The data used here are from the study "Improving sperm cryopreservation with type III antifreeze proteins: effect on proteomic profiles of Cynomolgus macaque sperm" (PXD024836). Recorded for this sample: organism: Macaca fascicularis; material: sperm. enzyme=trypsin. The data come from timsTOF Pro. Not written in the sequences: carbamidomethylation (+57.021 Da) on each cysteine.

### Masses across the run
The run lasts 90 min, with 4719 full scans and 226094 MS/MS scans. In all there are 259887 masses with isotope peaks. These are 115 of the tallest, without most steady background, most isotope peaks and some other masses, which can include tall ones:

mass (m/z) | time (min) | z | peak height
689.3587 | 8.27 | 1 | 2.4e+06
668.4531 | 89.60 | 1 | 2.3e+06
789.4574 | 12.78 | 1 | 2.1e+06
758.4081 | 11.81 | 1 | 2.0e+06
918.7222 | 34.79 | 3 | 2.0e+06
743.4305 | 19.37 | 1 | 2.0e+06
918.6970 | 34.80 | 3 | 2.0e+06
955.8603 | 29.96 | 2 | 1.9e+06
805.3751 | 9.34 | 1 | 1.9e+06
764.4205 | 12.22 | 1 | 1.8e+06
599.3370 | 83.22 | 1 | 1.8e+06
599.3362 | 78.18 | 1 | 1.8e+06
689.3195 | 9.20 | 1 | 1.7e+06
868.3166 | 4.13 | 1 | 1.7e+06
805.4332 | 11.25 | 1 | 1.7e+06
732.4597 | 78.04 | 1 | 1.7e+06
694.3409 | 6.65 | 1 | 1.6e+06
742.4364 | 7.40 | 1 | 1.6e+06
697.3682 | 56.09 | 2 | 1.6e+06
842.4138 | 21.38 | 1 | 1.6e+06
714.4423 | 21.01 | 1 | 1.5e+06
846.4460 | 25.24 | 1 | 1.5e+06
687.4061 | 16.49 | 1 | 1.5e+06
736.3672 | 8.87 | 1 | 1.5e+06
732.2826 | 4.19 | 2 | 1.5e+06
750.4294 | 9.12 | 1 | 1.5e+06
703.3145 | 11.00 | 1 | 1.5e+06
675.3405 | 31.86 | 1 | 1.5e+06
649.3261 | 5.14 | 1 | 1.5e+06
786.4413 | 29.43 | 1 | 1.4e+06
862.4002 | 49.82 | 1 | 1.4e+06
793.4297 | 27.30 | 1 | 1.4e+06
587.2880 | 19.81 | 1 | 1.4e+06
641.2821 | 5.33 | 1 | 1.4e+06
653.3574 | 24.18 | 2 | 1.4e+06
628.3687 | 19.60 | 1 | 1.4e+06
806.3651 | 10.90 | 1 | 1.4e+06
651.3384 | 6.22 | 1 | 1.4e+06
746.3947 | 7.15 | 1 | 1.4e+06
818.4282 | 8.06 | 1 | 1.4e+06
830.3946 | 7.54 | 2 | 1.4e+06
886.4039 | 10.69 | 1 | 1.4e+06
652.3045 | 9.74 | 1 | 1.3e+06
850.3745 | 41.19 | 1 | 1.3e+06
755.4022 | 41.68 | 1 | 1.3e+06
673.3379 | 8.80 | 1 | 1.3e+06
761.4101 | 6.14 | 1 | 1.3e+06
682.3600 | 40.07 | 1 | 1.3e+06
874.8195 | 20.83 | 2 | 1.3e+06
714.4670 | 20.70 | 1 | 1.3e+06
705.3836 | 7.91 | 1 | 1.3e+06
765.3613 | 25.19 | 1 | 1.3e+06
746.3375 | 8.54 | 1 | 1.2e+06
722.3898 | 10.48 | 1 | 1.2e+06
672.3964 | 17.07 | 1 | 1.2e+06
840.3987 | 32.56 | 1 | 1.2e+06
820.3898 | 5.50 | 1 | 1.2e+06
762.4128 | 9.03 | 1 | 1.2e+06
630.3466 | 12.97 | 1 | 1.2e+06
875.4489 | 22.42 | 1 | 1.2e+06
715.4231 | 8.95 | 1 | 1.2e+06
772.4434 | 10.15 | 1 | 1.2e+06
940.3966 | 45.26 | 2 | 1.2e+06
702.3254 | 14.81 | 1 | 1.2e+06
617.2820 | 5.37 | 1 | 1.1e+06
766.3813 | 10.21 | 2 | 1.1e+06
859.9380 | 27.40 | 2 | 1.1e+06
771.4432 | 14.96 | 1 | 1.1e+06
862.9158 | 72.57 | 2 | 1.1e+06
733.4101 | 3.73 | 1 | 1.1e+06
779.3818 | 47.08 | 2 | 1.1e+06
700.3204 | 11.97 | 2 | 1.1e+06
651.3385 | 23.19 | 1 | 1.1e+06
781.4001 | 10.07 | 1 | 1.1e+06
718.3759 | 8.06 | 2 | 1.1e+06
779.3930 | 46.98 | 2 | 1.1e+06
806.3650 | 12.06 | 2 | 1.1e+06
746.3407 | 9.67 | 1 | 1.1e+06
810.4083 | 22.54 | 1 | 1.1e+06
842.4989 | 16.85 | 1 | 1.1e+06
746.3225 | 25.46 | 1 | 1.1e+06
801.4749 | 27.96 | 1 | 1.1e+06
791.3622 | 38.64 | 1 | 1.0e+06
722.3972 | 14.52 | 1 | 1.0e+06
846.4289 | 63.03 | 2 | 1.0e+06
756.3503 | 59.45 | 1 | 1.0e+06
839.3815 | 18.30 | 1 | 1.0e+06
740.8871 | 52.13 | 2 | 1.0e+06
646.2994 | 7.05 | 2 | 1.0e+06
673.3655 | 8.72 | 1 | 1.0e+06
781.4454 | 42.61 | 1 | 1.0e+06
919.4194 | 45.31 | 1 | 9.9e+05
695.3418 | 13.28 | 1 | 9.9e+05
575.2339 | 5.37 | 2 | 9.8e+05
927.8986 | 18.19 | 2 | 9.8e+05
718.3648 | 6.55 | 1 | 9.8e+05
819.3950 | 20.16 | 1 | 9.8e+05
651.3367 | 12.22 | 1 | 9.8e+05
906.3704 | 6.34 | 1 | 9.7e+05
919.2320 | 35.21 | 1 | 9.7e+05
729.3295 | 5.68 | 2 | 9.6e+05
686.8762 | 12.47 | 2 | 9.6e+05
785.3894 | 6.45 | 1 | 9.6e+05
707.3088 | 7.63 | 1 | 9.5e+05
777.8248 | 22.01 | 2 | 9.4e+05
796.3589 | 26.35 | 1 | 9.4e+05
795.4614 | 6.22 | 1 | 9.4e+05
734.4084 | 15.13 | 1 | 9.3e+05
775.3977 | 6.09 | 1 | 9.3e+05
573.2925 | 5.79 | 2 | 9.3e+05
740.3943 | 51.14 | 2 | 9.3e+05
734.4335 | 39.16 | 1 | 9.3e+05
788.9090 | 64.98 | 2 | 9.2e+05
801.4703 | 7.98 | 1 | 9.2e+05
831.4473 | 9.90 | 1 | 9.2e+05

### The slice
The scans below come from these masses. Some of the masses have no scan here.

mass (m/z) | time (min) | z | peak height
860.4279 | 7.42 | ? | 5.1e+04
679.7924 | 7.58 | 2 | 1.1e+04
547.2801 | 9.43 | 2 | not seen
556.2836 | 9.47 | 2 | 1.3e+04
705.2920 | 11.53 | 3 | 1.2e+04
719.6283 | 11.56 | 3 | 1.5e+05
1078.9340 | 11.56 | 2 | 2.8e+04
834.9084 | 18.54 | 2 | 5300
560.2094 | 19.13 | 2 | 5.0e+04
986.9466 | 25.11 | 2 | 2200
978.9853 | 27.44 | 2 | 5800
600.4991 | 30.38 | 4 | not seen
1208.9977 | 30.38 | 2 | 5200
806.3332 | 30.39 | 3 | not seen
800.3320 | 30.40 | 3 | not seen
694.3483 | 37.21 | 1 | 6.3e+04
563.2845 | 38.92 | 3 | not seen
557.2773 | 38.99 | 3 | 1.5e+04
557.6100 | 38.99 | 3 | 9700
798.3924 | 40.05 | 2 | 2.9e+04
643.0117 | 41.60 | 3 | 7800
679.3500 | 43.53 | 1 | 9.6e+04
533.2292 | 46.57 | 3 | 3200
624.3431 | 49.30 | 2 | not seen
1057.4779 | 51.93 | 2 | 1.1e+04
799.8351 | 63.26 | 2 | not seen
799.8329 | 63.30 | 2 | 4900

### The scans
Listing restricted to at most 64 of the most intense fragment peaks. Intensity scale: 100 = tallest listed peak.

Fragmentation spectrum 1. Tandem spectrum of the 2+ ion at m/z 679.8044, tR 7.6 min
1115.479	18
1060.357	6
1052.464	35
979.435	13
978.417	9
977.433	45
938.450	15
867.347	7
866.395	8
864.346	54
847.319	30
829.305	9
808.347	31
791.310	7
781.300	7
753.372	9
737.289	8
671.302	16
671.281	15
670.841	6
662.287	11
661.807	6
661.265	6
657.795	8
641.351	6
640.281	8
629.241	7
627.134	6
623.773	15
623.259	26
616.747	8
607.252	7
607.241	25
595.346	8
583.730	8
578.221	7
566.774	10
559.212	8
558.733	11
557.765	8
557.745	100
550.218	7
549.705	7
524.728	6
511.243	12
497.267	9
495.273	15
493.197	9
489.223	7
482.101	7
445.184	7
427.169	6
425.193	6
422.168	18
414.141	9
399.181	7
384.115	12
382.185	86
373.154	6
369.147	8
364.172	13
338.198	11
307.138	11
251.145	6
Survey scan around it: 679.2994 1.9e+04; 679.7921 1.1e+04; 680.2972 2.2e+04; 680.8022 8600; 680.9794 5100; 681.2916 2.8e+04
Possible identities: {"LMHIQENADCK": "almost certain"}
Labelled peaks: 307.138 (y2), 364.172 (b3-H2O), 382.185 (b3), 422.168 (y3), 425.193 (b7-NH3 2+), 489.223 (y8 2+), 493.197 (y4), 495.273 (b4), 557.745 (y9 2+), 607.252 (y5), 623.259 (y10 2+), 671.302 (prec-NH3 2+), 847.319 (y7-NH3), 864.346 (y7), 977.433 (y8), 1052.464 (b9)

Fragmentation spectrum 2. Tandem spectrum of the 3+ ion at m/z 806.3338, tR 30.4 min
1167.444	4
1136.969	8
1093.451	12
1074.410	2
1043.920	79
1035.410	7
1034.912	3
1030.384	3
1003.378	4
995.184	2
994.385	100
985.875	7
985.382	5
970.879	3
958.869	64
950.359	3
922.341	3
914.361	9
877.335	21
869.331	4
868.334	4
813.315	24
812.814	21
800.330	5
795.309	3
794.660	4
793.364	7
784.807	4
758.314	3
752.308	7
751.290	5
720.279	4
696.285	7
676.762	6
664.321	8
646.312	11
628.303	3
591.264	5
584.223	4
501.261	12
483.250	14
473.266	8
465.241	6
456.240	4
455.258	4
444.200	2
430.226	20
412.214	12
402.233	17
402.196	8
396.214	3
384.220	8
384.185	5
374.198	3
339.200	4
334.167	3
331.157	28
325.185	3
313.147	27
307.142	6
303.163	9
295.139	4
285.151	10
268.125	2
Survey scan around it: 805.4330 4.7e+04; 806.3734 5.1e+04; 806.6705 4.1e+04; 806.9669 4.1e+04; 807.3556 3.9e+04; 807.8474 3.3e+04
Possible identities: {"GSSVVAYEGQSWHDYCFHCK": "almost certain"}
Labelled peaks: 303.163 (a4), 307.142 (y2), 313.147 (b4-H2O), 331.157 (b4), 402.233 (a5), 412.214 (b5-H2O), 430.226 (b5), 444.200 (y3), 473.266 (a6), 483.250 (b6-H2O), 501.261 (b6), 591.264 (y4), 646.312 (b7-H2O), 664.321 (b7), 676.762 (y9 2+), 720.279 (y10 2+), 751.290 (y5), 758.314 (y18 3+), 793.364 (b8), 800.330 (prec-H2O 3+), 812.814 (y12 2+), 813.315 (y12 2+ isotope), 868.334 (y13-H2O 2+), 877.335 (y13 2+), 914.361 (y6), 950.359 (y14-NH3 2+), 958.869 (y14 2+), 985.382 (y15-H2O 2+), 985.875 (y15-NH3 2+), 994.385 (y15 2+), 1034.912 (y16-H2O 2+), 1035.410 (y16-NH3 2+), 1043.920 (y16 2+), 1093.451 (y17 2+), 1136.969 (y18 2+)

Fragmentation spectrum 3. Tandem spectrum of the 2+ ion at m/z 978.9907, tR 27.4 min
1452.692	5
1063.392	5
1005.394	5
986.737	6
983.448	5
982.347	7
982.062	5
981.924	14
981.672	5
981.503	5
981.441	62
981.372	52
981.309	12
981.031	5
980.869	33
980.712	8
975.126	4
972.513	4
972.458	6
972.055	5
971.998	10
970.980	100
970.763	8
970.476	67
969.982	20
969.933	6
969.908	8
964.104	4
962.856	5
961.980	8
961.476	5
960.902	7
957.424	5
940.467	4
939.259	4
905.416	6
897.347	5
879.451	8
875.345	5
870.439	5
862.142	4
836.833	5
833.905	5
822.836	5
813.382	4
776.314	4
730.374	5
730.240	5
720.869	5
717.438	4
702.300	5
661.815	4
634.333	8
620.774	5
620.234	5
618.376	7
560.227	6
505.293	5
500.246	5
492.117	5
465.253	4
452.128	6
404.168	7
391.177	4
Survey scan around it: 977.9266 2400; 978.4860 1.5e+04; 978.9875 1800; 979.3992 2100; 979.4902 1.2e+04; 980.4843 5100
Possible identities: {"QAADLSSNTHSQVLLTGSK": "about even"}
Labelled peaks: 505.293 (y5), 618.376 (y6), 620.774 (b12 2+), 634.333 (y12-NH3 2+), 717.438 (y7), 720.869 (y14-H2O 2+), 870.439 (y17-H2O 2+), 879.451 (y17 2+), 969.982 (prec-H2O 2+), 970.476 (prec-NH3 2+), 970.980 (prec-NH3 2+ isotope), 1452.692 (b14)

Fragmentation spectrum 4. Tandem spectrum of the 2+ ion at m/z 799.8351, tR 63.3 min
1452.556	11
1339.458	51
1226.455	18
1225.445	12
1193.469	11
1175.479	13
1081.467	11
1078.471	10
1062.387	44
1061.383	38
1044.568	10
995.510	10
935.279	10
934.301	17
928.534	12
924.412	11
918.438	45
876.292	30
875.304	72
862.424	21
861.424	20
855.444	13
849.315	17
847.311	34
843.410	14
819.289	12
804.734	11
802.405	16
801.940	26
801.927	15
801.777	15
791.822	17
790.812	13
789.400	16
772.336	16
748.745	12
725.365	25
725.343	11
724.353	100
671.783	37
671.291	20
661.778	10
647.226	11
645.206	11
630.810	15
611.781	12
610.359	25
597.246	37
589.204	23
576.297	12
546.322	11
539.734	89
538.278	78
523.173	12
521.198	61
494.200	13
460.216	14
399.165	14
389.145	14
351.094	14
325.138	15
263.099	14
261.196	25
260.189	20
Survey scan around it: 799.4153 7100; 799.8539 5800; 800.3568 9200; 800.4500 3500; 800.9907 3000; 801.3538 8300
Possible identities: {"[-17.0265]-QFFDCGHWYDLK": "almost certain"}
Labelled peaks: 260.189 (y2), 263.099 (int(FD)), 389.145 (b3-NH3), 521.198 (b4), 538.278 (y4), 539.734 (y8 2+), 597.246 (y9 2+), 661.778 (y10-H2O 2+), 724.353 (y5), 790.812 (prec-H2O 2+), 843.410 (y6-H2O), 847.311 (a7), 861.424 (y6), 862.424 (y6 isotope), 875.304 (b7), 918.438 (y7), 1061.383 (b8), 1062.387 (b8 isotope), 1078.471 (y8), 1175.479 (y9-H2O), 1193.469 (y9), 1339.458 (b10), 1452.556 (b11)

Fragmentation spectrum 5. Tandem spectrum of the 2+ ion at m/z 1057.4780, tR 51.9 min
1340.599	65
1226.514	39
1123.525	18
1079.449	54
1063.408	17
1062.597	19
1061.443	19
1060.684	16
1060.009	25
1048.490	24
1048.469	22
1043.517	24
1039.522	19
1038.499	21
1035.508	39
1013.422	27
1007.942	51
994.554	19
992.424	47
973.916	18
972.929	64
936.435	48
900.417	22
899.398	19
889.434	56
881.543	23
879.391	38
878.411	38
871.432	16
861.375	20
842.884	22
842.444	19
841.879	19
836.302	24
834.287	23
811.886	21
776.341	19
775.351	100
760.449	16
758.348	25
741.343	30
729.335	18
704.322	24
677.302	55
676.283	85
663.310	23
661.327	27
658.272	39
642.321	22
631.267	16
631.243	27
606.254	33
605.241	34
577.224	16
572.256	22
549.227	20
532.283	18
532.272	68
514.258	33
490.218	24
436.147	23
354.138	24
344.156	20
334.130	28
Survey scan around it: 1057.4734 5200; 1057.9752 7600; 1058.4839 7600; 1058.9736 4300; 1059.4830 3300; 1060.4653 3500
Possible identities: {"VAFDGDAVLFSDESEHFTK": "highly likely"}
Labelled peaks: 354.138 (int(SEH)), 490.218 (b5), 532.283 (y4), 605.241 (b6), 658.272 (b7-H2O), 661.327 (y5), 676.283 (b7), 775.351 (b8), 992.424 (y8), 1007.942 (y18 2+), 1035.508 (b10), 1048.469 (prec-H2O 2+), 1061.443 (y9-H2O), 1079.449 (y9), 1226.514 (y10)

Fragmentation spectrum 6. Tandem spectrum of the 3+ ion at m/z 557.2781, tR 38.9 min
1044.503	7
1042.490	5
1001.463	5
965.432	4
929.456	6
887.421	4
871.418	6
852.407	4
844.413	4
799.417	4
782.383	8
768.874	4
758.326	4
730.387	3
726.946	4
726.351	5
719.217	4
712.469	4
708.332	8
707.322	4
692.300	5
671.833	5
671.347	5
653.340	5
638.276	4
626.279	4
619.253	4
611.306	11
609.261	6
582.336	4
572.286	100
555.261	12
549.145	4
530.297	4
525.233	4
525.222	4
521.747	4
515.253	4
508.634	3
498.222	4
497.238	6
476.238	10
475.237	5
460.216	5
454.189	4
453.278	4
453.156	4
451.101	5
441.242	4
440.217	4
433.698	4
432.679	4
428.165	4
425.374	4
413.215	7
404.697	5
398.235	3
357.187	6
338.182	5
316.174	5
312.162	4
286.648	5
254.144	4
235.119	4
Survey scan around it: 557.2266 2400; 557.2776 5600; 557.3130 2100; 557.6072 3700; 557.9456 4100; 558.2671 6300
Possible identities: {"FNLT[-18.0106]GLNEQVPHYR": "less likely"}
Labelled peaks: 254.144 (int(LT[-18.0106]G)), 286.648 (y4 2+), 338.182 (y2), 357.187 (b3-H2O), 440.217 (b4-H2O), 475.237 (y3), 497.238 (b5-H2O), 498.222 (b5-NH3), 515.253 (b5), 521.747 (y8 2+), 555.261 (y4-NH3), 572.286 (y4), 611.306 (b6-NH3), 671.347 (y5), 782.383 (y6-NH3), 799.417 (y6), 871.418 (b8), 1042.490 (y8)

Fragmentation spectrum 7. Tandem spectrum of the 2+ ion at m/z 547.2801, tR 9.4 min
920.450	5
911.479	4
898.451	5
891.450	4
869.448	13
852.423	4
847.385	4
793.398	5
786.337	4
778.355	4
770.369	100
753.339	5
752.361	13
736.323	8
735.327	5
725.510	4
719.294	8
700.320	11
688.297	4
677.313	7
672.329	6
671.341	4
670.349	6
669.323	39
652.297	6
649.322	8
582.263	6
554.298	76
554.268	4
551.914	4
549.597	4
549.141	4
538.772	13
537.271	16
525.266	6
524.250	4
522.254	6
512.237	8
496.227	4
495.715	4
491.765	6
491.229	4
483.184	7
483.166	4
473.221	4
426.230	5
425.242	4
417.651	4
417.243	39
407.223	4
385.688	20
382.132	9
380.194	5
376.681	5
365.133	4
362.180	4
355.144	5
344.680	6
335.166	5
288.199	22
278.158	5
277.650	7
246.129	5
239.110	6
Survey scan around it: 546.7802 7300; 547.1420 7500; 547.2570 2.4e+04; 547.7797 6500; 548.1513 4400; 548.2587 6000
Possible identities: {"[-18.0106]-EIVTDHELR": "highly likely"}
Labelled peaks: 277.650 (y4 2+), 288.199 (y2), 335.166 (y5 2+), 376.681 (y6-H2O 2+), 382.132 (int(DHE)), 385.688 (y6 2+), 407.223 (b4-H2O), 417.243 (y3), 491.765 (y8 2+), 522.254 (b5-H2O), 537.271 (y4-NH3), 538.772 (prec-NH3 2+), 554.298 (y4), 649.322 (a6), 652.297 (y5-NH3), 669.323 (y5), 677.313 (b6), 752.361 (y6-H2O), 753.339 (y6-NH3), 770.369 (y6), 869.448 (y7)

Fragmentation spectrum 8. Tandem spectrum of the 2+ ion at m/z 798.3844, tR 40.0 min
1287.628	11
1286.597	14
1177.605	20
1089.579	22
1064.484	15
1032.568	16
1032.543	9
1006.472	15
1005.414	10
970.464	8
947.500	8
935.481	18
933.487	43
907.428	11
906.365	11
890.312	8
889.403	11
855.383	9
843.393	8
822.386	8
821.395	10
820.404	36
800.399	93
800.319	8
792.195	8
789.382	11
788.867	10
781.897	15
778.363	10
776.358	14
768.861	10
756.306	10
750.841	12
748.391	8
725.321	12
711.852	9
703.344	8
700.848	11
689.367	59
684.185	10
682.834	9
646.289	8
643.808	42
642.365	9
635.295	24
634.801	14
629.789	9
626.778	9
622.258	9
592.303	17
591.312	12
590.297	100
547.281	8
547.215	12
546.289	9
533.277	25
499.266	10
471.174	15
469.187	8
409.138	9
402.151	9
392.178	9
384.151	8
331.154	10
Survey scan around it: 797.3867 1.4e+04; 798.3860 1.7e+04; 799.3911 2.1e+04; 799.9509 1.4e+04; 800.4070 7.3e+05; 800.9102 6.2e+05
Possible identities: {"SSGTSSGVLMVGPNFR": "highly likely"}
Labelled peaks: 402.151 (b5-H2O), 533.277 (y4), 590.297 (y5), 682.834 (y13 2+), 689.367 (y6), 776.358 (b9), 789.382 (prec-H2O 2+), 820.404 (y7), 889.403 (b10-H2O), 933.487 (y8), 1006.472 (b11), 1032.568 (y9), 1089.579 (y10)

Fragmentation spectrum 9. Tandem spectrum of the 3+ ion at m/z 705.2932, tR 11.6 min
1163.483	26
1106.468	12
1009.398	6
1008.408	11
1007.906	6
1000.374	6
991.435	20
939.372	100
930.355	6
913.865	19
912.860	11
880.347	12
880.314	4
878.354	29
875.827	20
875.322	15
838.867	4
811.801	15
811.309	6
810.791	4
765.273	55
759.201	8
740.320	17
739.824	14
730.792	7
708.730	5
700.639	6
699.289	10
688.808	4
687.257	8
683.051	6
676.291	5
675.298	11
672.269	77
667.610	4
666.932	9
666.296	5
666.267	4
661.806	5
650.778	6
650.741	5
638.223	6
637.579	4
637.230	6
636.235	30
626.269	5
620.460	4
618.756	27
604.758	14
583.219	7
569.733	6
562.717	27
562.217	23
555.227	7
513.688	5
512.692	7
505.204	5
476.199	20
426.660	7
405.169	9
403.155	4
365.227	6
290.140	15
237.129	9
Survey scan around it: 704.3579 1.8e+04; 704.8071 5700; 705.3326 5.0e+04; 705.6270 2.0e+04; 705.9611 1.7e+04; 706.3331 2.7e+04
Possible identities: {"VHKECCHGDLLECADDR": "almost certain"}
Labelled peaks: 237.129 (b2), 290.140 (y2), 365.227 (b3), 405.169 (y3), 476.199 (b7 2+), 555.227 (int(HKEC)), 562.217 (b9 2+), 562.717 (b9 2+ isotope), 618.756 (b10 2+), 636.235 (y5), 650.778 (y11 2+), 666.296 (b11-H2O 2+), 672.269 (y16 3+), 675.298 (b11 2+), 699.289 (prec-H2O 3+), 730.792 (y12 2+), 739.824 (b12 2+), 740.320 (b12 2+ isotope), 765.273 (y6), 810.791 (y13 2+), 811.309 (b13-NH3 2+), 875.322 (y14 2+), 875.827 (y14 2+ isotope), 878.354 (y7), 912.860 (b15 2+), 930.355 (y15-H2O 2+), 939.372 (y15 2+), 991.435 (y8), 1007.906 (y16 2+), 1008.408 (b8), 1106.468 (y9), 1163.483 (y10)

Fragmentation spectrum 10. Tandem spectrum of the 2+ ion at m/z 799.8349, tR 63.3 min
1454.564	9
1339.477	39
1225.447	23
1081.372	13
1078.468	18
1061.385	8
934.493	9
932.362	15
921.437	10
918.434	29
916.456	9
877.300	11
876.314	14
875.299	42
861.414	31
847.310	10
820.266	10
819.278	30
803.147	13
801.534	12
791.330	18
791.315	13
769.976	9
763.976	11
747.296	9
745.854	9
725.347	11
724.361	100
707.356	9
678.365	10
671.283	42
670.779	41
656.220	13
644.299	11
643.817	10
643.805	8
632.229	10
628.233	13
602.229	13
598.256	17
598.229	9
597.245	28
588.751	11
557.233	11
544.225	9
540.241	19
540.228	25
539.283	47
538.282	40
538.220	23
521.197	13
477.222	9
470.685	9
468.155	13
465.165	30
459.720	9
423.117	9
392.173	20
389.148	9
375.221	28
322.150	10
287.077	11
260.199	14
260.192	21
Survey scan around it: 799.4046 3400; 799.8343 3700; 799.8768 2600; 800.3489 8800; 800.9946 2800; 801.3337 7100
The same precursor as scan 4 and at about the same time. Shared peaks include that scan's b8, b10, y4, y5, y6, y7, y8 and y9 2+.
Possible identities: {"[-17.0265]-QFFDCGHWYDLK": "almost certain"}
Labelled peaks: 260.199 (y2), 375.221 (y3), 389.148 (b3-NH3), 459.720 (y7 2+), 521.197 (b4), 538.282 (y4), 544.225 (int(GHWY)), 597.245 (y9 2+), 602.229 (int(HWYD)), 670.779 (y10 2+), 671.283 (y10 2+ isotope), 724.361 (y5), 791.330 (prec-NH3 2+), 847.310 (a7), 861.414 (y6), 875.299 (b7), 918.434 (y7), 1061.385 (b8), 1078.468 (y8), 1339.477 (b10)

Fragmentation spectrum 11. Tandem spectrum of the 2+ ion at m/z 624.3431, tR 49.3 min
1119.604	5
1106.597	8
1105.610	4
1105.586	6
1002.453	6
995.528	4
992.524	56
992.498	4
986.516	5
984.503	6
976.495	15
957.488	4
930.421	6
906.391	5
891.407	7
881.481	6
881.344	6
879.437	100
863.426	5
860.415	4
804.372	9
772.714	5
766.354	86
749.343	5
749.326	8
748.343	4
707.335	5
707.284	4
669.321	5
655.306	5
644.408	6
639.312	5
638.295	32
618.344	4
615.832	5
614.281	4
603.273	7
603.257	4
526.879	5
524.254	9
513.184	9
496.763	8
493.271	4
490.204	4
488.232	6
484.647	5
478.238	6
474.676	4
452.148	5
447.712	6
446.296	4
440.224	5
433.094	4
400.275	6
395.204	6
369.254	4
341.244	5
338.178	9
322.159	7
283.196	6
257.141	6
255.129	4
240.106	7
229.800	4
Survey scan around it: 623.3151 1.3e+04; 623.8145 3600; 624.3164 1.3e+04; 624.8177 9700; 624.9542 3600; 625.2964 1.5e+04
Possible identities: {"AALIIQNWYR": "almost certain"}
Labelled peaks: 338.178 (y2), 369.254 (b4), 440.224 (y6 2+), 496.763 (y7 2+), 524.254 (y3), 615.832 (prec-NH3 2+), 638.295 (y4), 749.343 (y5-NH3), 766.354 (y5), 879.437 (y6), 992.524 (y7), 1105.610 (y8)

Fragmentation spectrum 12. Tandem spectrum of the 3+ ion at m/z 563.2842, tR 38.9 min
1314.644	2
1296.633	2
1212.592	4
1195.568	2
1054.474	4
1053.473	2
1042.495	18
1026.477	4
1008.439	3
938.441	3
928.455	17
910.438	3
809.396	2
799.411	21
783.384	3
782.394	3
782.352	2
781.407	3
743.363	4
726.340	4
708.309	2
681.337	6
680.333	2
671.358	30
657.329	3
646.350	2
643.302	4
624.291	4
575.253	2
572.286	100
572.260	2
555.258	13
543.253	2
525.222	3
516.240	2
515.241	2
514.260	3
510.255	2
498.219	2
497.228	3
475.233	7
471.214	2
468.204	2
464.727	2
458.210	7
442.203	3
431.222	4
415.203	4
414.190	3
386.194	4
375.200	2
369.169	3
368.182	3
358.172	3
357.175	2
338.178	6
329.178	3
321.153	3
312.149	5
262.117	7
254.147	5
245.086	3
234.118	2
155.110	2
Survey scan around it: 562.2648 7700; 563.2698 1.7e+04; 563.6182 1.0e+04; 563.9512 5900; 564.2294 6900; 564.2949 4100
Possible identities: {"FNLTGLNEQVPHYR": "almost certain"}
Labelled peaks: 234.118 (a2), 245.086 (b2-NH3), 262.117 (b2), 321.153 (y2-NH3), 329.178 (int(NLT)), 338.178 (y2), 357.175 (int(LNE)), 358.172 (b3-NH3), 375.200 (b3), 414.190 (int(GLNE)), 458.210 (y3-NH3), 464.727 (y7 2+), 471.214 (int(NEQV)), 475.233 (y3), 514.260 (y13 3+), 516.240 (b5-NH3), 555.258 (y4-NH3), 572.286 (y4), 646.350 (b6), 657.329 (y11 2+), 671.358 (y5), 743.363 (b7-NH3), 782.394 (y6-NH3), 799.411 (y6), 910.438 (y7-H2O), 928.455 (y7), 1042.495 (y8), 1195.568 (y10-NH3), 1212.592 (y10), 1296.633 (y11-NH3)

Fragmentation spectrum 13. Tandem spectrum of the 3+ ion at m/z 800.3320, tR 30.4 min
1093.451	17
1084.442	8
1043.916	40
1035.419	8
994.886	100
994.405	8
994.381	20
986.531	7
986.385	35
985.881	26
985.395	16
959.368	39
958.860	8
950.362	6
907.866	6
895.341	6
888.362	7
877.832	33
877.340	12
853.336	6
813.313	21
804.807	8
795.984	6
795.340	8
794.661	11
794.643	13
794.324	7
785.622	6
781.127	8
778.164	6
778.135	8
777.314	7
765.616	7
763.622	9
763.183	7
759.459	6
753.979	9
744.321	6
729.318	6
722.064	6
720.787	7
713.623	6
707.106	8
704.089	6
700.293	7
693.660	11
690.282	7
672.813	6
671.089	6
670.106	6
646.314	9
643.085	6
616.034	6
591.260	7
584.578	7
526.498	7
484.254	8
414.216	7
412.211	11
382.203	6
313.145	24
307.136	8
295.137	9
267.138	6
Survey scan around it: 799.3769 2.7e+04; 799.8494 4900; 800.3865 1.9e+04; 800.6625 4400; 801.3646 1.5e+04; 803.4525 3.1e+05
Possible identities: {"GS[-18.0106]SVVAYEGQSWHDYCFHCK": "less likely", "GSS[-18.0106]VVAYEGQSWHDYCFHCK": "less likely"}
The peaks do not settle the modification site.
Labelled peaks (top candidate): 295.137 (b4-H2O), 307.136 (y2), 313.145 (b4), 412.211 (b5), 591.260 (y4), 646.314 (b7), 794.324 (prec-H2O 3+), 794.661 (prec-NH3 3+), 877.340 (y13 2+), 950.362 (y14-NH3 2+), 958.860 (y14 2+), 985.395 (y15-H2O 2+), 985.881 (y15-NH3 2+), 986.385 (y15-NH3 2+ isotope), 994.405 (y15 2+), 1035.419 (y16-NH3 2+), 1043.916 (y16 2+), 1084.442 (y17-H2O 2+), 1093.451 (y17 2+)

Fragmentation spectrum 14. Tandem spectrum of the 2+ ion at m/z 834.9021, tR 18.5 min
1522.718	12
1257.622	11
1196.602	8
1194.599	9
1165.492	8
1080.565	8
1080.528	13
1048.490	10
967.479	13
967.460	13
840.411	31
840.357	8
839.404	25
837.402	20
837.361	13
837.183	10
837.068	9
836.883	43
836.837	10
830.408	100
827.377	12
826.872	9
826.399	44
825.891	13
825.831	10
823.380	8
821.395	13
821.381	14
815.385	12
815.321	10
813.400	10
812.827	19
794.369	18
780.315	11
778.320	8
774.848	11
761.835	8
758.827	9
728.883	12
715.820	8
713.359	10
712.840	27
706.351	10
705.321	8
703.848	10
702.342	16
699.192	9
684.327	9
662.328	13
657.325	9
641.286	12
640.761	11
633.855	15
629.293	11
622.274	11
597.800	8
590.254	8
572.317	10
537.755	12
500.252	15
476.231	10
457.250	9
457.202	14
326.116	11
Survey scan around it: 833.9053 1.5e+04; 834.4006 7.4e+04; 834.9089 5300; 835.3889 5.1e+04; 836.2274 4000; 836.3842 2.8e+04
Possible identities: {"LMTENIHPNACQIK": "almost certain"}
Labelled peaks: 457.202 (b4-H2O), 597.800 (y10 2+), 641.286 (b11 2+), 662.328 (y11 2+), 684.327 (b6-H2O), 702.342 (b6), 703.848 (y12-H2O 2+), 705.321 (b12 2+), 712.840 (y12 2+), 813.400 (y7-NH3), 821.395 (b7-H2O), 826.399 (prec-NH3 2+), 830.408 (y7), 839.404 (b7), 967.479 (y8), 1080.565 (y9), 1194.599 (y10), 1522.718 (b13)

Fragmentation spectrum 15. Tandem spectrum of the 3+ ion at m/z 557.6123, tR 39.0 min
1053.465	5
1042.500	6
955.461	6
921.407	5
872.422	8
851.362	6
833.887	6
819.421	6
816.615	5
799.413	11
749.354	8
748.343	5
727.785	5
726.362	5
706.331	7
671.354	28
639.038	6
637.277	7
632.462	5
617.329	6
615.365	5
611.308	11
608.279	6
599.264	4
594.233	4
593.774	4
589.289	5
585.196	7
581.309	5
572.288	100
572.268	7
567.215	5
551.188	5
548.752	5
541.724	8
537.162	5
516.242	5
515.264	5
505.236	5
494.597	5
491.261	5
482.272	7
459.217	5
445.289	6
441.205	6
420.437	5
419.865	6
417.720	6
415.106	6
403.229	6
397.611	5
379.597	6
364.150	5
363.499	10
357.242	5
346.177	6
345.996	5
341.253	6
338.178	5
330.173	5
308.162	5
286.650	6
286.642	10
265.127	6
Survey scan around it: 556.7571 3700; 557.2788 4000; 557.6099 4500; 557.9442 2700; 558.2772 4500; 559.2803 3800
Compared with scan 12, the neutral mass is about 17.02 Da lighter. The peaks in common include that scan's y2, y4, y5, y6 and y8.
Possible identities: {"FN[-17.0265]LTGLNEQVPHYR": "more likely than not"}
Labelled peaks: 286.650 (y4 2+), 330.173 (a3), 338.178 (y2), 441.205 (b4-H2O), 459.217 (b4), 516.242 (b5), 572.288 (y4), 611.308 (b6-H2O), 671.354 (y5), 799.413 (y6), 872.422 (b8), 1042.500 (y8)

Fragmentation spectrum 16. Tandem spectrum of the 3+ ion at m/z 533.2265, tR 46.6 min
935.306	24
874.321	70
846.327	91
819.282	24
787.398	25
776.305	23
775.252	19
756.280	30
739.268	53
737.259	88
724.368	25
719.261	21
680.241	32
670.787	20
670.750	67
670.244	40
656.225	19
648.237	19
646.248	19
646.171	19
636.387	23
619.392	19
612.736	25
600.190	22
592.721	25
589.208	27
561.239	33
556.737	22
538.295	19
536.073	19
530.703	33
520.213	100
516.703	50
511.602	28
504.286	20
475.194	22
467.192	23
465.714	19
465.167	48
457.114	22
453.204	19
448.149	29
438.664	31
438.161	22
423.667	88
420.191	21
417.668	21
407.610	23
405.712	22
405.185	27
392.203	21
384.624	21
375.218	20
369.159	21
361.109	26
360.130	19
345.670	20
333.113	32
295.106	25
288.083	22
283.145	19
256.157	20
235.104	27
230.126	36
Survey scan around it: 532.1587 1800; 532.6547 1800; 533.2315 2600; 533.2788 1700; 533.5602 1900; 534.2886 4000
Possible identities: unassigned

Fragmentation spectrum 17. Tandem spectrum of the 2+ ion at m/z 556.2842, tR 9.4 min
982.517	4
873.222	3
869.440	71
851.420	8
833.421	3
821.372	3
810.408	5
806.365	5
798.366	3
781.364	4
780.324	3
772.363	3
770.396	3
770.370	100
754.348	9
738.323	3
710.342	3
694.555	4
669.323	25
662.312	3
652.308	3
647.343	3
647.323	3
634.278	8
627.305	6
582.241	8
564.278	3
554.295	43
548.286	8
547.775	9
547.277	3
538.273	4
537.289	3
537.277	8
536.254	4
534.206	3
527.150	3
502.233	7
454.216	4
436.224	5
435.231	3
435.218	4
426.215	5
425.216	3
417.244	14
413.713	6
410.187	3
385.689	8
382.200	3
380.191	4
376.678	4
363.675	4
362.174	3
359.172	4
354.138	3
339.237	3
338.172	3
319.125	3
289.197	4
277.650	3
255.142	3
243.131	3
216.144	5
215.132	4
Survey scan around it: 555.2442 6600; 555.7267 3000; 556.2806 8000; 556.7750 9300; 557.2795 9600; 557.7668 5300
Against scan 7, this peptide measures about 18.01 Da heavier. Shared peaks include that scan's y3, y4, y4 2+, y5, y6, y6 2+ and y7.
Possible identities: {"EIVTDHELR": "almost certain"}
Labelled peaks: 243.131 (b2), 277.650 (y4 2+), 354.138 (int(TDH)), 376.678 (y6-H2O 2+), 380.191 (int(HEL)), 385.689 (y6 2+), 417.244 (y3), 426.215 (y7-H2O 2+), 435.231 (y7 2+), 537.277 (y4-NH3), 547.277 (prec-H2O 2+), 547.775 (prec-NH3 2+), 554.295 (y4), 652.308 (y5-NH3), 669.323 (y5), 770.370 (y6), 806.365 (b7-H2O), 851.420 (y7-H2O), 869.440 (y7), 982.517 (y8)

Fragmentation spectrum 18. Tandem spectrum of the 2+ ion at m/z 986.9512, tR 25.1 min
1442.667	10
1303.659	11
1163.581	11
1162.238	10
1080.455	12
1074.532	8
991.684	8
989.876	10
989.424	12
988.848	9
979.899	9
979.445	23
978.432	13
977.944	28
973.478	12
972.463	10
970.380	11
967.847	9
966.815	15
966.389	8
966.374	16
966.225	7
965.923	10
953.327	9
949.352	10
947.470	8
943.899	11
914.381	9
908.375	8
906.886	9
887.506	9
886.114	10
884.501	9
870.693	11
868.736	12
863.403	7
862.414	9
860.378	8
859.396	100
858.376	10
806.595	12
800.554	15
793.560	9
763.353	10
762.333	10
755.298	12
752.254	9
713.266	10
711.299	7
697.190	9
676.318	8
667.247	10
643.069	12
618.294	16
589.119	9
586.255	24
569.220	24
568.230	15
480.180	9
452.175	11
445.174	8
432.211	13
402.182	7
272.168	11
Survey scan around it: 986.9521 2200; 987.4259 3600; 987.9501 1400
Possible identities: {"QQSGNANAETLPSGWEQR": "about even"}
Labelled peaks: 586.255 (b6), 618.294 (y4), 859.396 (y7), 977.944 (prec-H2O 2+), 978.432 (prec-NH3 2+)

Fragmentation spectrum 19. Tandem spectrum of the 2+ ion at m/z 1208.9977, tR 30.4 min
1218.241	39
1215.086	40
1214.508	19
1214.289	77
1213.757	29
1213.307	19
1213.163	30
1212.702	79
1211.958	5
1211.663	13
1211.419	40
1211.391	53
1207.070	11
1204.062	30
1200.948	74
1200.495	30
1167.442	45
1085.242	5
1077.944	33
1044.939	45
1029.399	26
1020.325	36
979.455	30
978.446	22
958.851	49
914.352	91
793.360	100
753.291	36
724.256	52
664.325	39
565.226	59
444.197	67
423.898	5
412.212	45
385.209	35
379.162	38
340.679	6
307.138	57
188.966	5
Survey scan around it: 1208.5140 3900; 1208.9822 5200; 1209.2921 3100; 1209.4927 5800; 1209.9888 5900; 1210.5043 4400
Same neutral mass as scan 2, at another charge and at about the same time. Shared peaks include that scan's b7, b8, y2, y3, y6 and y14 2+.
Possible identities: {"GSSVVAYEGQSWHDYCFHCK": "highly likely"}
Labelled peaks: 307.138 (y2), 412.212 (b5-H2O), 444.197 (y3), 664.325 (b7), 793.360 (b8), 914.352 (y6), 958.851 (y14 2+), 978.446 (b10), 1029.399 (y7), 1200.495 (prec-NH3 2+)

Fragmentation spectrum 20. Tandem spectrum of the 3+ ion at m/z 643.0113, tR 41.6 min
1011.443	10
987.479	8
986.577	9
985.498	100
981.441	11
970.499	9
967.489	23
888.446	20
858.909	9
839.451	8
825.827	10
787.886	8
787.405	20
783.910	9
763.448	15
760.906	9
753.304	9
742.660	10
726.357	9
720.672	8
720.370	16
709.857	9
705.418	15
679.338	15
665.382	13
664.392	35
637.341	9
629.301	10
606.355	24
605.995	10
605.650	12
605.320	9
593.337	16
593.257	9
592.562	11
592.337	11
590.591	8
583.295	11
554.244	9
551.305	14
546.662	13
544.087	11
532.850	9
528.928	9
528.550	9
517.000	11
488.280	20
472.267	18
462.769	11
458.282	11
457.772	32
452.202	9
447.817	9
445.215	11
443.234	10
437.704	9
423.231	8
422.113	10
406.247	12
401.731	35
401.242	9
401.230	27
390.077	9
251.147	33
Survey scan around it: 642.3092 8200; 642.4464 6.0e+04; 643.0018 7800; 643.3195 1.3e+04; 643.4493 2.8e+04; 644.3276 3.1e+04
Possible identities: {"LHIIEVGT[-18.0106]PPTGNQPFPK": "about even"}
Labelled peaks: 251.147 (b2), 488.280 (y4), 583.295 (y11 2+), 605.320 (y17 3+), 605.650 (y17 3+ isotope), 606.355 (b5), 637.341 (prec-NH3 3+), 705.418 (b6), 720.370 (b14 2+), 787.405 (y7), 888.446 (y8), 967.489 (y9-H2O), 985.498 (y9)

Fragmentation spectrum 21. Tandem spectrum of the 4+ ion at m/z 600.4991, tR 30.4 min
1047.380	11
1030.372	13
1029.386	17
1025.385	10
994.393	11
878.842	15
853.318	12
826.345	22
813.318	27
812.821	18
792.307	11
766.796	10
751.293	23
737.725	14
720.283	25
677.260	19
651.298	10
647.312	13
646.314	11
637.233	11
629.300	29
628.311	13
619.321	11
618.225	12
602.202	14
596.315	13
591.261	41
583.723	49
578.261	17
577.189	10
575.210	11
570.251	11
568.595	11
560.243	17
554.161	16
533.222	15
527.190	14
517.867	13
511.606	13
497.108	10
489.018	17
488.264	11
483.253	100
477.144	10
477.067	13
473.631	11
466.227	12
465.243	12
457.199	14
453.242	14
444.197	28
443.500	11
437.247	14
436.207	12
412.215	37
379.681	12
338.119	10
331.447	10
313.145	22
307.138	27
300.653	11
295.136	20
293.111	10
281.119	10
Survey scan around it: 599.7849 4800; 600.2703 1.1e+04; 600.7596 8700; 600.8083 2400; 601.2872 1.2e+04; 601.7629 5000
Possible identities: {"GS[-18.0106]SVVAYEGQSWHDYCFHCK": "about even", "GSS[-18.0106]VVAYEGQSWHDYCFHCK": "about even"}
The peaks do not settle the modification site.
Labelled peaks (top candidate): 293.111 (int(YE)), 295.136 (b4-H2O), 307.138 (y2), 313.145 (b4), 412.215 (b5), 444.197 (y3), 465.243 (b6-H2O), 483.253 (b6), 575.210 (y8-NH3 2+), 583.723 (y8 2+), 591.261 (y4), 628.311 (b7-H2O), 646.314 (b7), 720.283 (y10 2+), 751.293 (y5), 812.821 (y12 2+), 813.318 (y12 2+ isotope), 994.393 (y15 2+), 1029.386 (y7)

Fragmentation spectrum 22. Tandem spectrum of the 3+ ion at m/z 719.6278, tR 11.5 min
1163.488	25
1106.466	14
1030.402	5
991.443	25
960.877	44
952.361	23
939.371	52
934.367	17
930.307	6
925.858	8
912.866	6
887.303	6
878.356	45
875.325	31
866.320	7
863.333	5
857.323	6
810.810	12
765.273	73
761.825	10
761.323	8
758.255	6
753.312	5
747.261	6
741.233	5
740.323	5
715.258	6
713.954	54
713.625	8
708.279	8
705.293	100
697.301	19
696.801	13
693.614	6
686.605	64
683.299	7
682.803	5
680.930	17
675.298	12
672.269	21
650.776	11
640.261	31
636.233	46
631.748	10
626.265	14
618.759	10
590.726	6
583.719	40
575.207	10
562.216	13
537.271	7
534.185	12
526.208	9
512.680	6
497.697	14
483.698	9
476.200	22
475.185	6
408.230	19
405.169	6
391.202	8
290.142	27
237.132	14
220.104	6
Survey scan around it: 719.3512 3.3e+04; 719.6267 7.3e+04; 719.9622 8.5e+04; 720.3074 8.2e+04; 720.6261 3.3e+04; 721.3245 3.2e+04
Relative to scan 9, this peptide measures about 43.00 Da heavier. The peaks in common include that scan's y6, y7, y8, y9, y10, y11 2+, y13 2+ and y14 2+. Moved by the same mass, divided by the ion's charge: scan 9's b3 to 408.230, b7 2+ to 497.697, b9 2+ to 583.719, b10 2+ to 640.261, b11 2+ to 696.801.
Possible identities: {"VHK[+43.0058]ECCHGDLLECADDR": "highly likely"}
Labelled peaks: 237.132 (b2), 290.142 (y2), 391.202 (b3-NH3), 405.169 (y3), 408.230 (b3), 476.200 (y4), 497.697 (b7 2+), 526.208 (b8 2+), 537.271 (b4), 575.207 (b9-NH3 2+), 583.719 (b9 2+), 631.748 (b10-NH3 2+), 636.233 (y5), 640.261 (b10 2+), 650.776 (y11 2+), 686.605 (y16 3+), 696.801 (b11 2+), 697.301 (b5), 713.625 (prec-H2O 3+), 713.954 (prec-NH3 3+), 747.261 (y6-H2O), 761.323 (b12 2+), 761.825 (b12 2+ isotope), 765.273 (y6), 810.810 (y13 2+), 857.323 (b6), 866.320 (y14-H2O 2+), 875.325 (y14 2+), 878.356 (y7), 925.858 (b15-NH3 2+), 934.367 (b15 2+), 952.361 (y15-NH3 2+), 960.877 (y15 2+), 991.443 (y8), 1106.466 (y9), 1163.488 (y10)

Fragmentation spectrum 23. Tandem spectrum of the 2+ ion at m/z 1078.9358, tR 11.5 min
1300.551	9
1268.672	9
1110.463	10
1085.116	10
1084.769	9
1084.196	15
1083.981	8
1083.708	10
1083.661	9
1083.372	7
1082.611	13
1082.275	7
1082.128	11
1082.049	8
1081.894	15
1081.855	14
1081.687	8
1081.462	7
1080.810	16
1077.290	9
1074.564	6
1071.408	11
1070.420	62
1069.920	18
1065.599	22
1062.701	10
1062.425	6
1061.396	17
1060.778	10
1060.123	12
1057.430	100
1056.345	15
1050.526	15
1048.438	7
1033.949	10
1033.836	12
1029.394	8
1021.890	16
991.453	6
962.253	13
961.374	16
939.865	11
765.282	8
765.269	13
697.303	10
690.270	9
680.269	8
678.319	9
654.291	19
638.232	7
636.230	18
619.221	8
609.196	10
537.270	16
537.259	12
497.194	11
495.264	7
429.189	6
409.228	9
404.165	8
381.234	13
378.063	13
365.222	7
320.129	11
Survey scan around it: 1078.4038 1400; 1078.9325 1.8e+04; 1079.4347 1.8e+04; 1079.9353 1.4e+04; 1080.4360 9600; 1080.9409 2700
Possible identities: {"VHK[+43.0058]ECCHGDLLECADDR": "less likely"}
Labelled peaks: 537.270 (b4), 619.221 (y5-NH3), 636.230 (y5), 680.269 (b5-NH3), 697.303 (b5), 765.282 (y6), 991.453 (y8), 1029.394 (y16 2+), 1069.920 (prec-H2O 2+), 1070.420 (prec-NH3 2+), 1300.551 (y11)

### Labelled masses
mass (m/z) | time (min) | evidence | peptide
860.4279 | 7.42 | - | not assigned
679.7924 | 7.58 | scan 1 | LMHIQENADCK
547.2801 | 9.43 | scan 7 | [-18.0106]-EIVTDHELR
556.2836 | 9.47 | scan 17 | EIVTDHELR
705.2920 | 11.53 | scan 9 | VHKECCHGDLLECADDR
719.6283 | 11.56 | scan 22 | VHK[+43.0058]ECCHGDLLECADDR
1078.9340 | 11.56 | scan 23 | VHK[+43.0058]ECCHGDLLECADDR (only a guess)
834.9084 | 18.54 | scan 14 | LMTENIHPNACQIK
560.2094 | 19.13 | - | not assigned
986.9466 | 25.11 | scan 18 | QQSGNANAETLPSGWEQR (uncertain)
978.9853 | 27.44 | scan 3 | QAADLSSNTHSQVLLTGSK (only a guess)
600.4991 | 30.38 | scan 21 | GS[-18.0106]SVVAYEGQSWHDYCFHCK (site uncertain)
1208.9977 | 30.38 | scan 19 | GSSVVAYEGQSWHDYCFHCK
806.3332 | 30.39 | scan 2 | GSSVVAYEGQSWHDYCFHCK
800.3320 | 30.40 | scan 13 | GS[-18.0106]SVVAYEGQSWHDYCFHCK (only a guess)
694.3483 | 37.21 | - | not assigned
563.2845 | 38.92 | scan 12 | FNLTGLNEQVPHYR
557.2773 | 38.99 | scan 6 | FNLT[-18.0106]GLNEQVPHYR (only a guess)
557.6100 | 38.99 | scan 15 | FN[-17.0265]LTGLNEQVPHYR (uncertain)
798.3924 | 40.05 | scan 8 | SSGTSSGVLMVGPNFR
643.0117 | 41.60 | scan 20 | LHIIEVGT[-18.0106]PPTGNQPFPK (only a guess)
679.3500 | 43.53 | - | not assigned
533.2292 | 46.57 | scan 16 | not assigned
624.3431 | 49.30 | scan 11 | AALIIQNWYR
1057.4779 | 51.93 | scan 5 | VAFDGDAVLFSDESEHFTK
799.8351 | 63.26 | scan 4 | [-17.0265]-QFFDCGHWYDLK
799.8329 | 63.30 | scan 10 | [-17.0265]-QFFDCGHWYDLK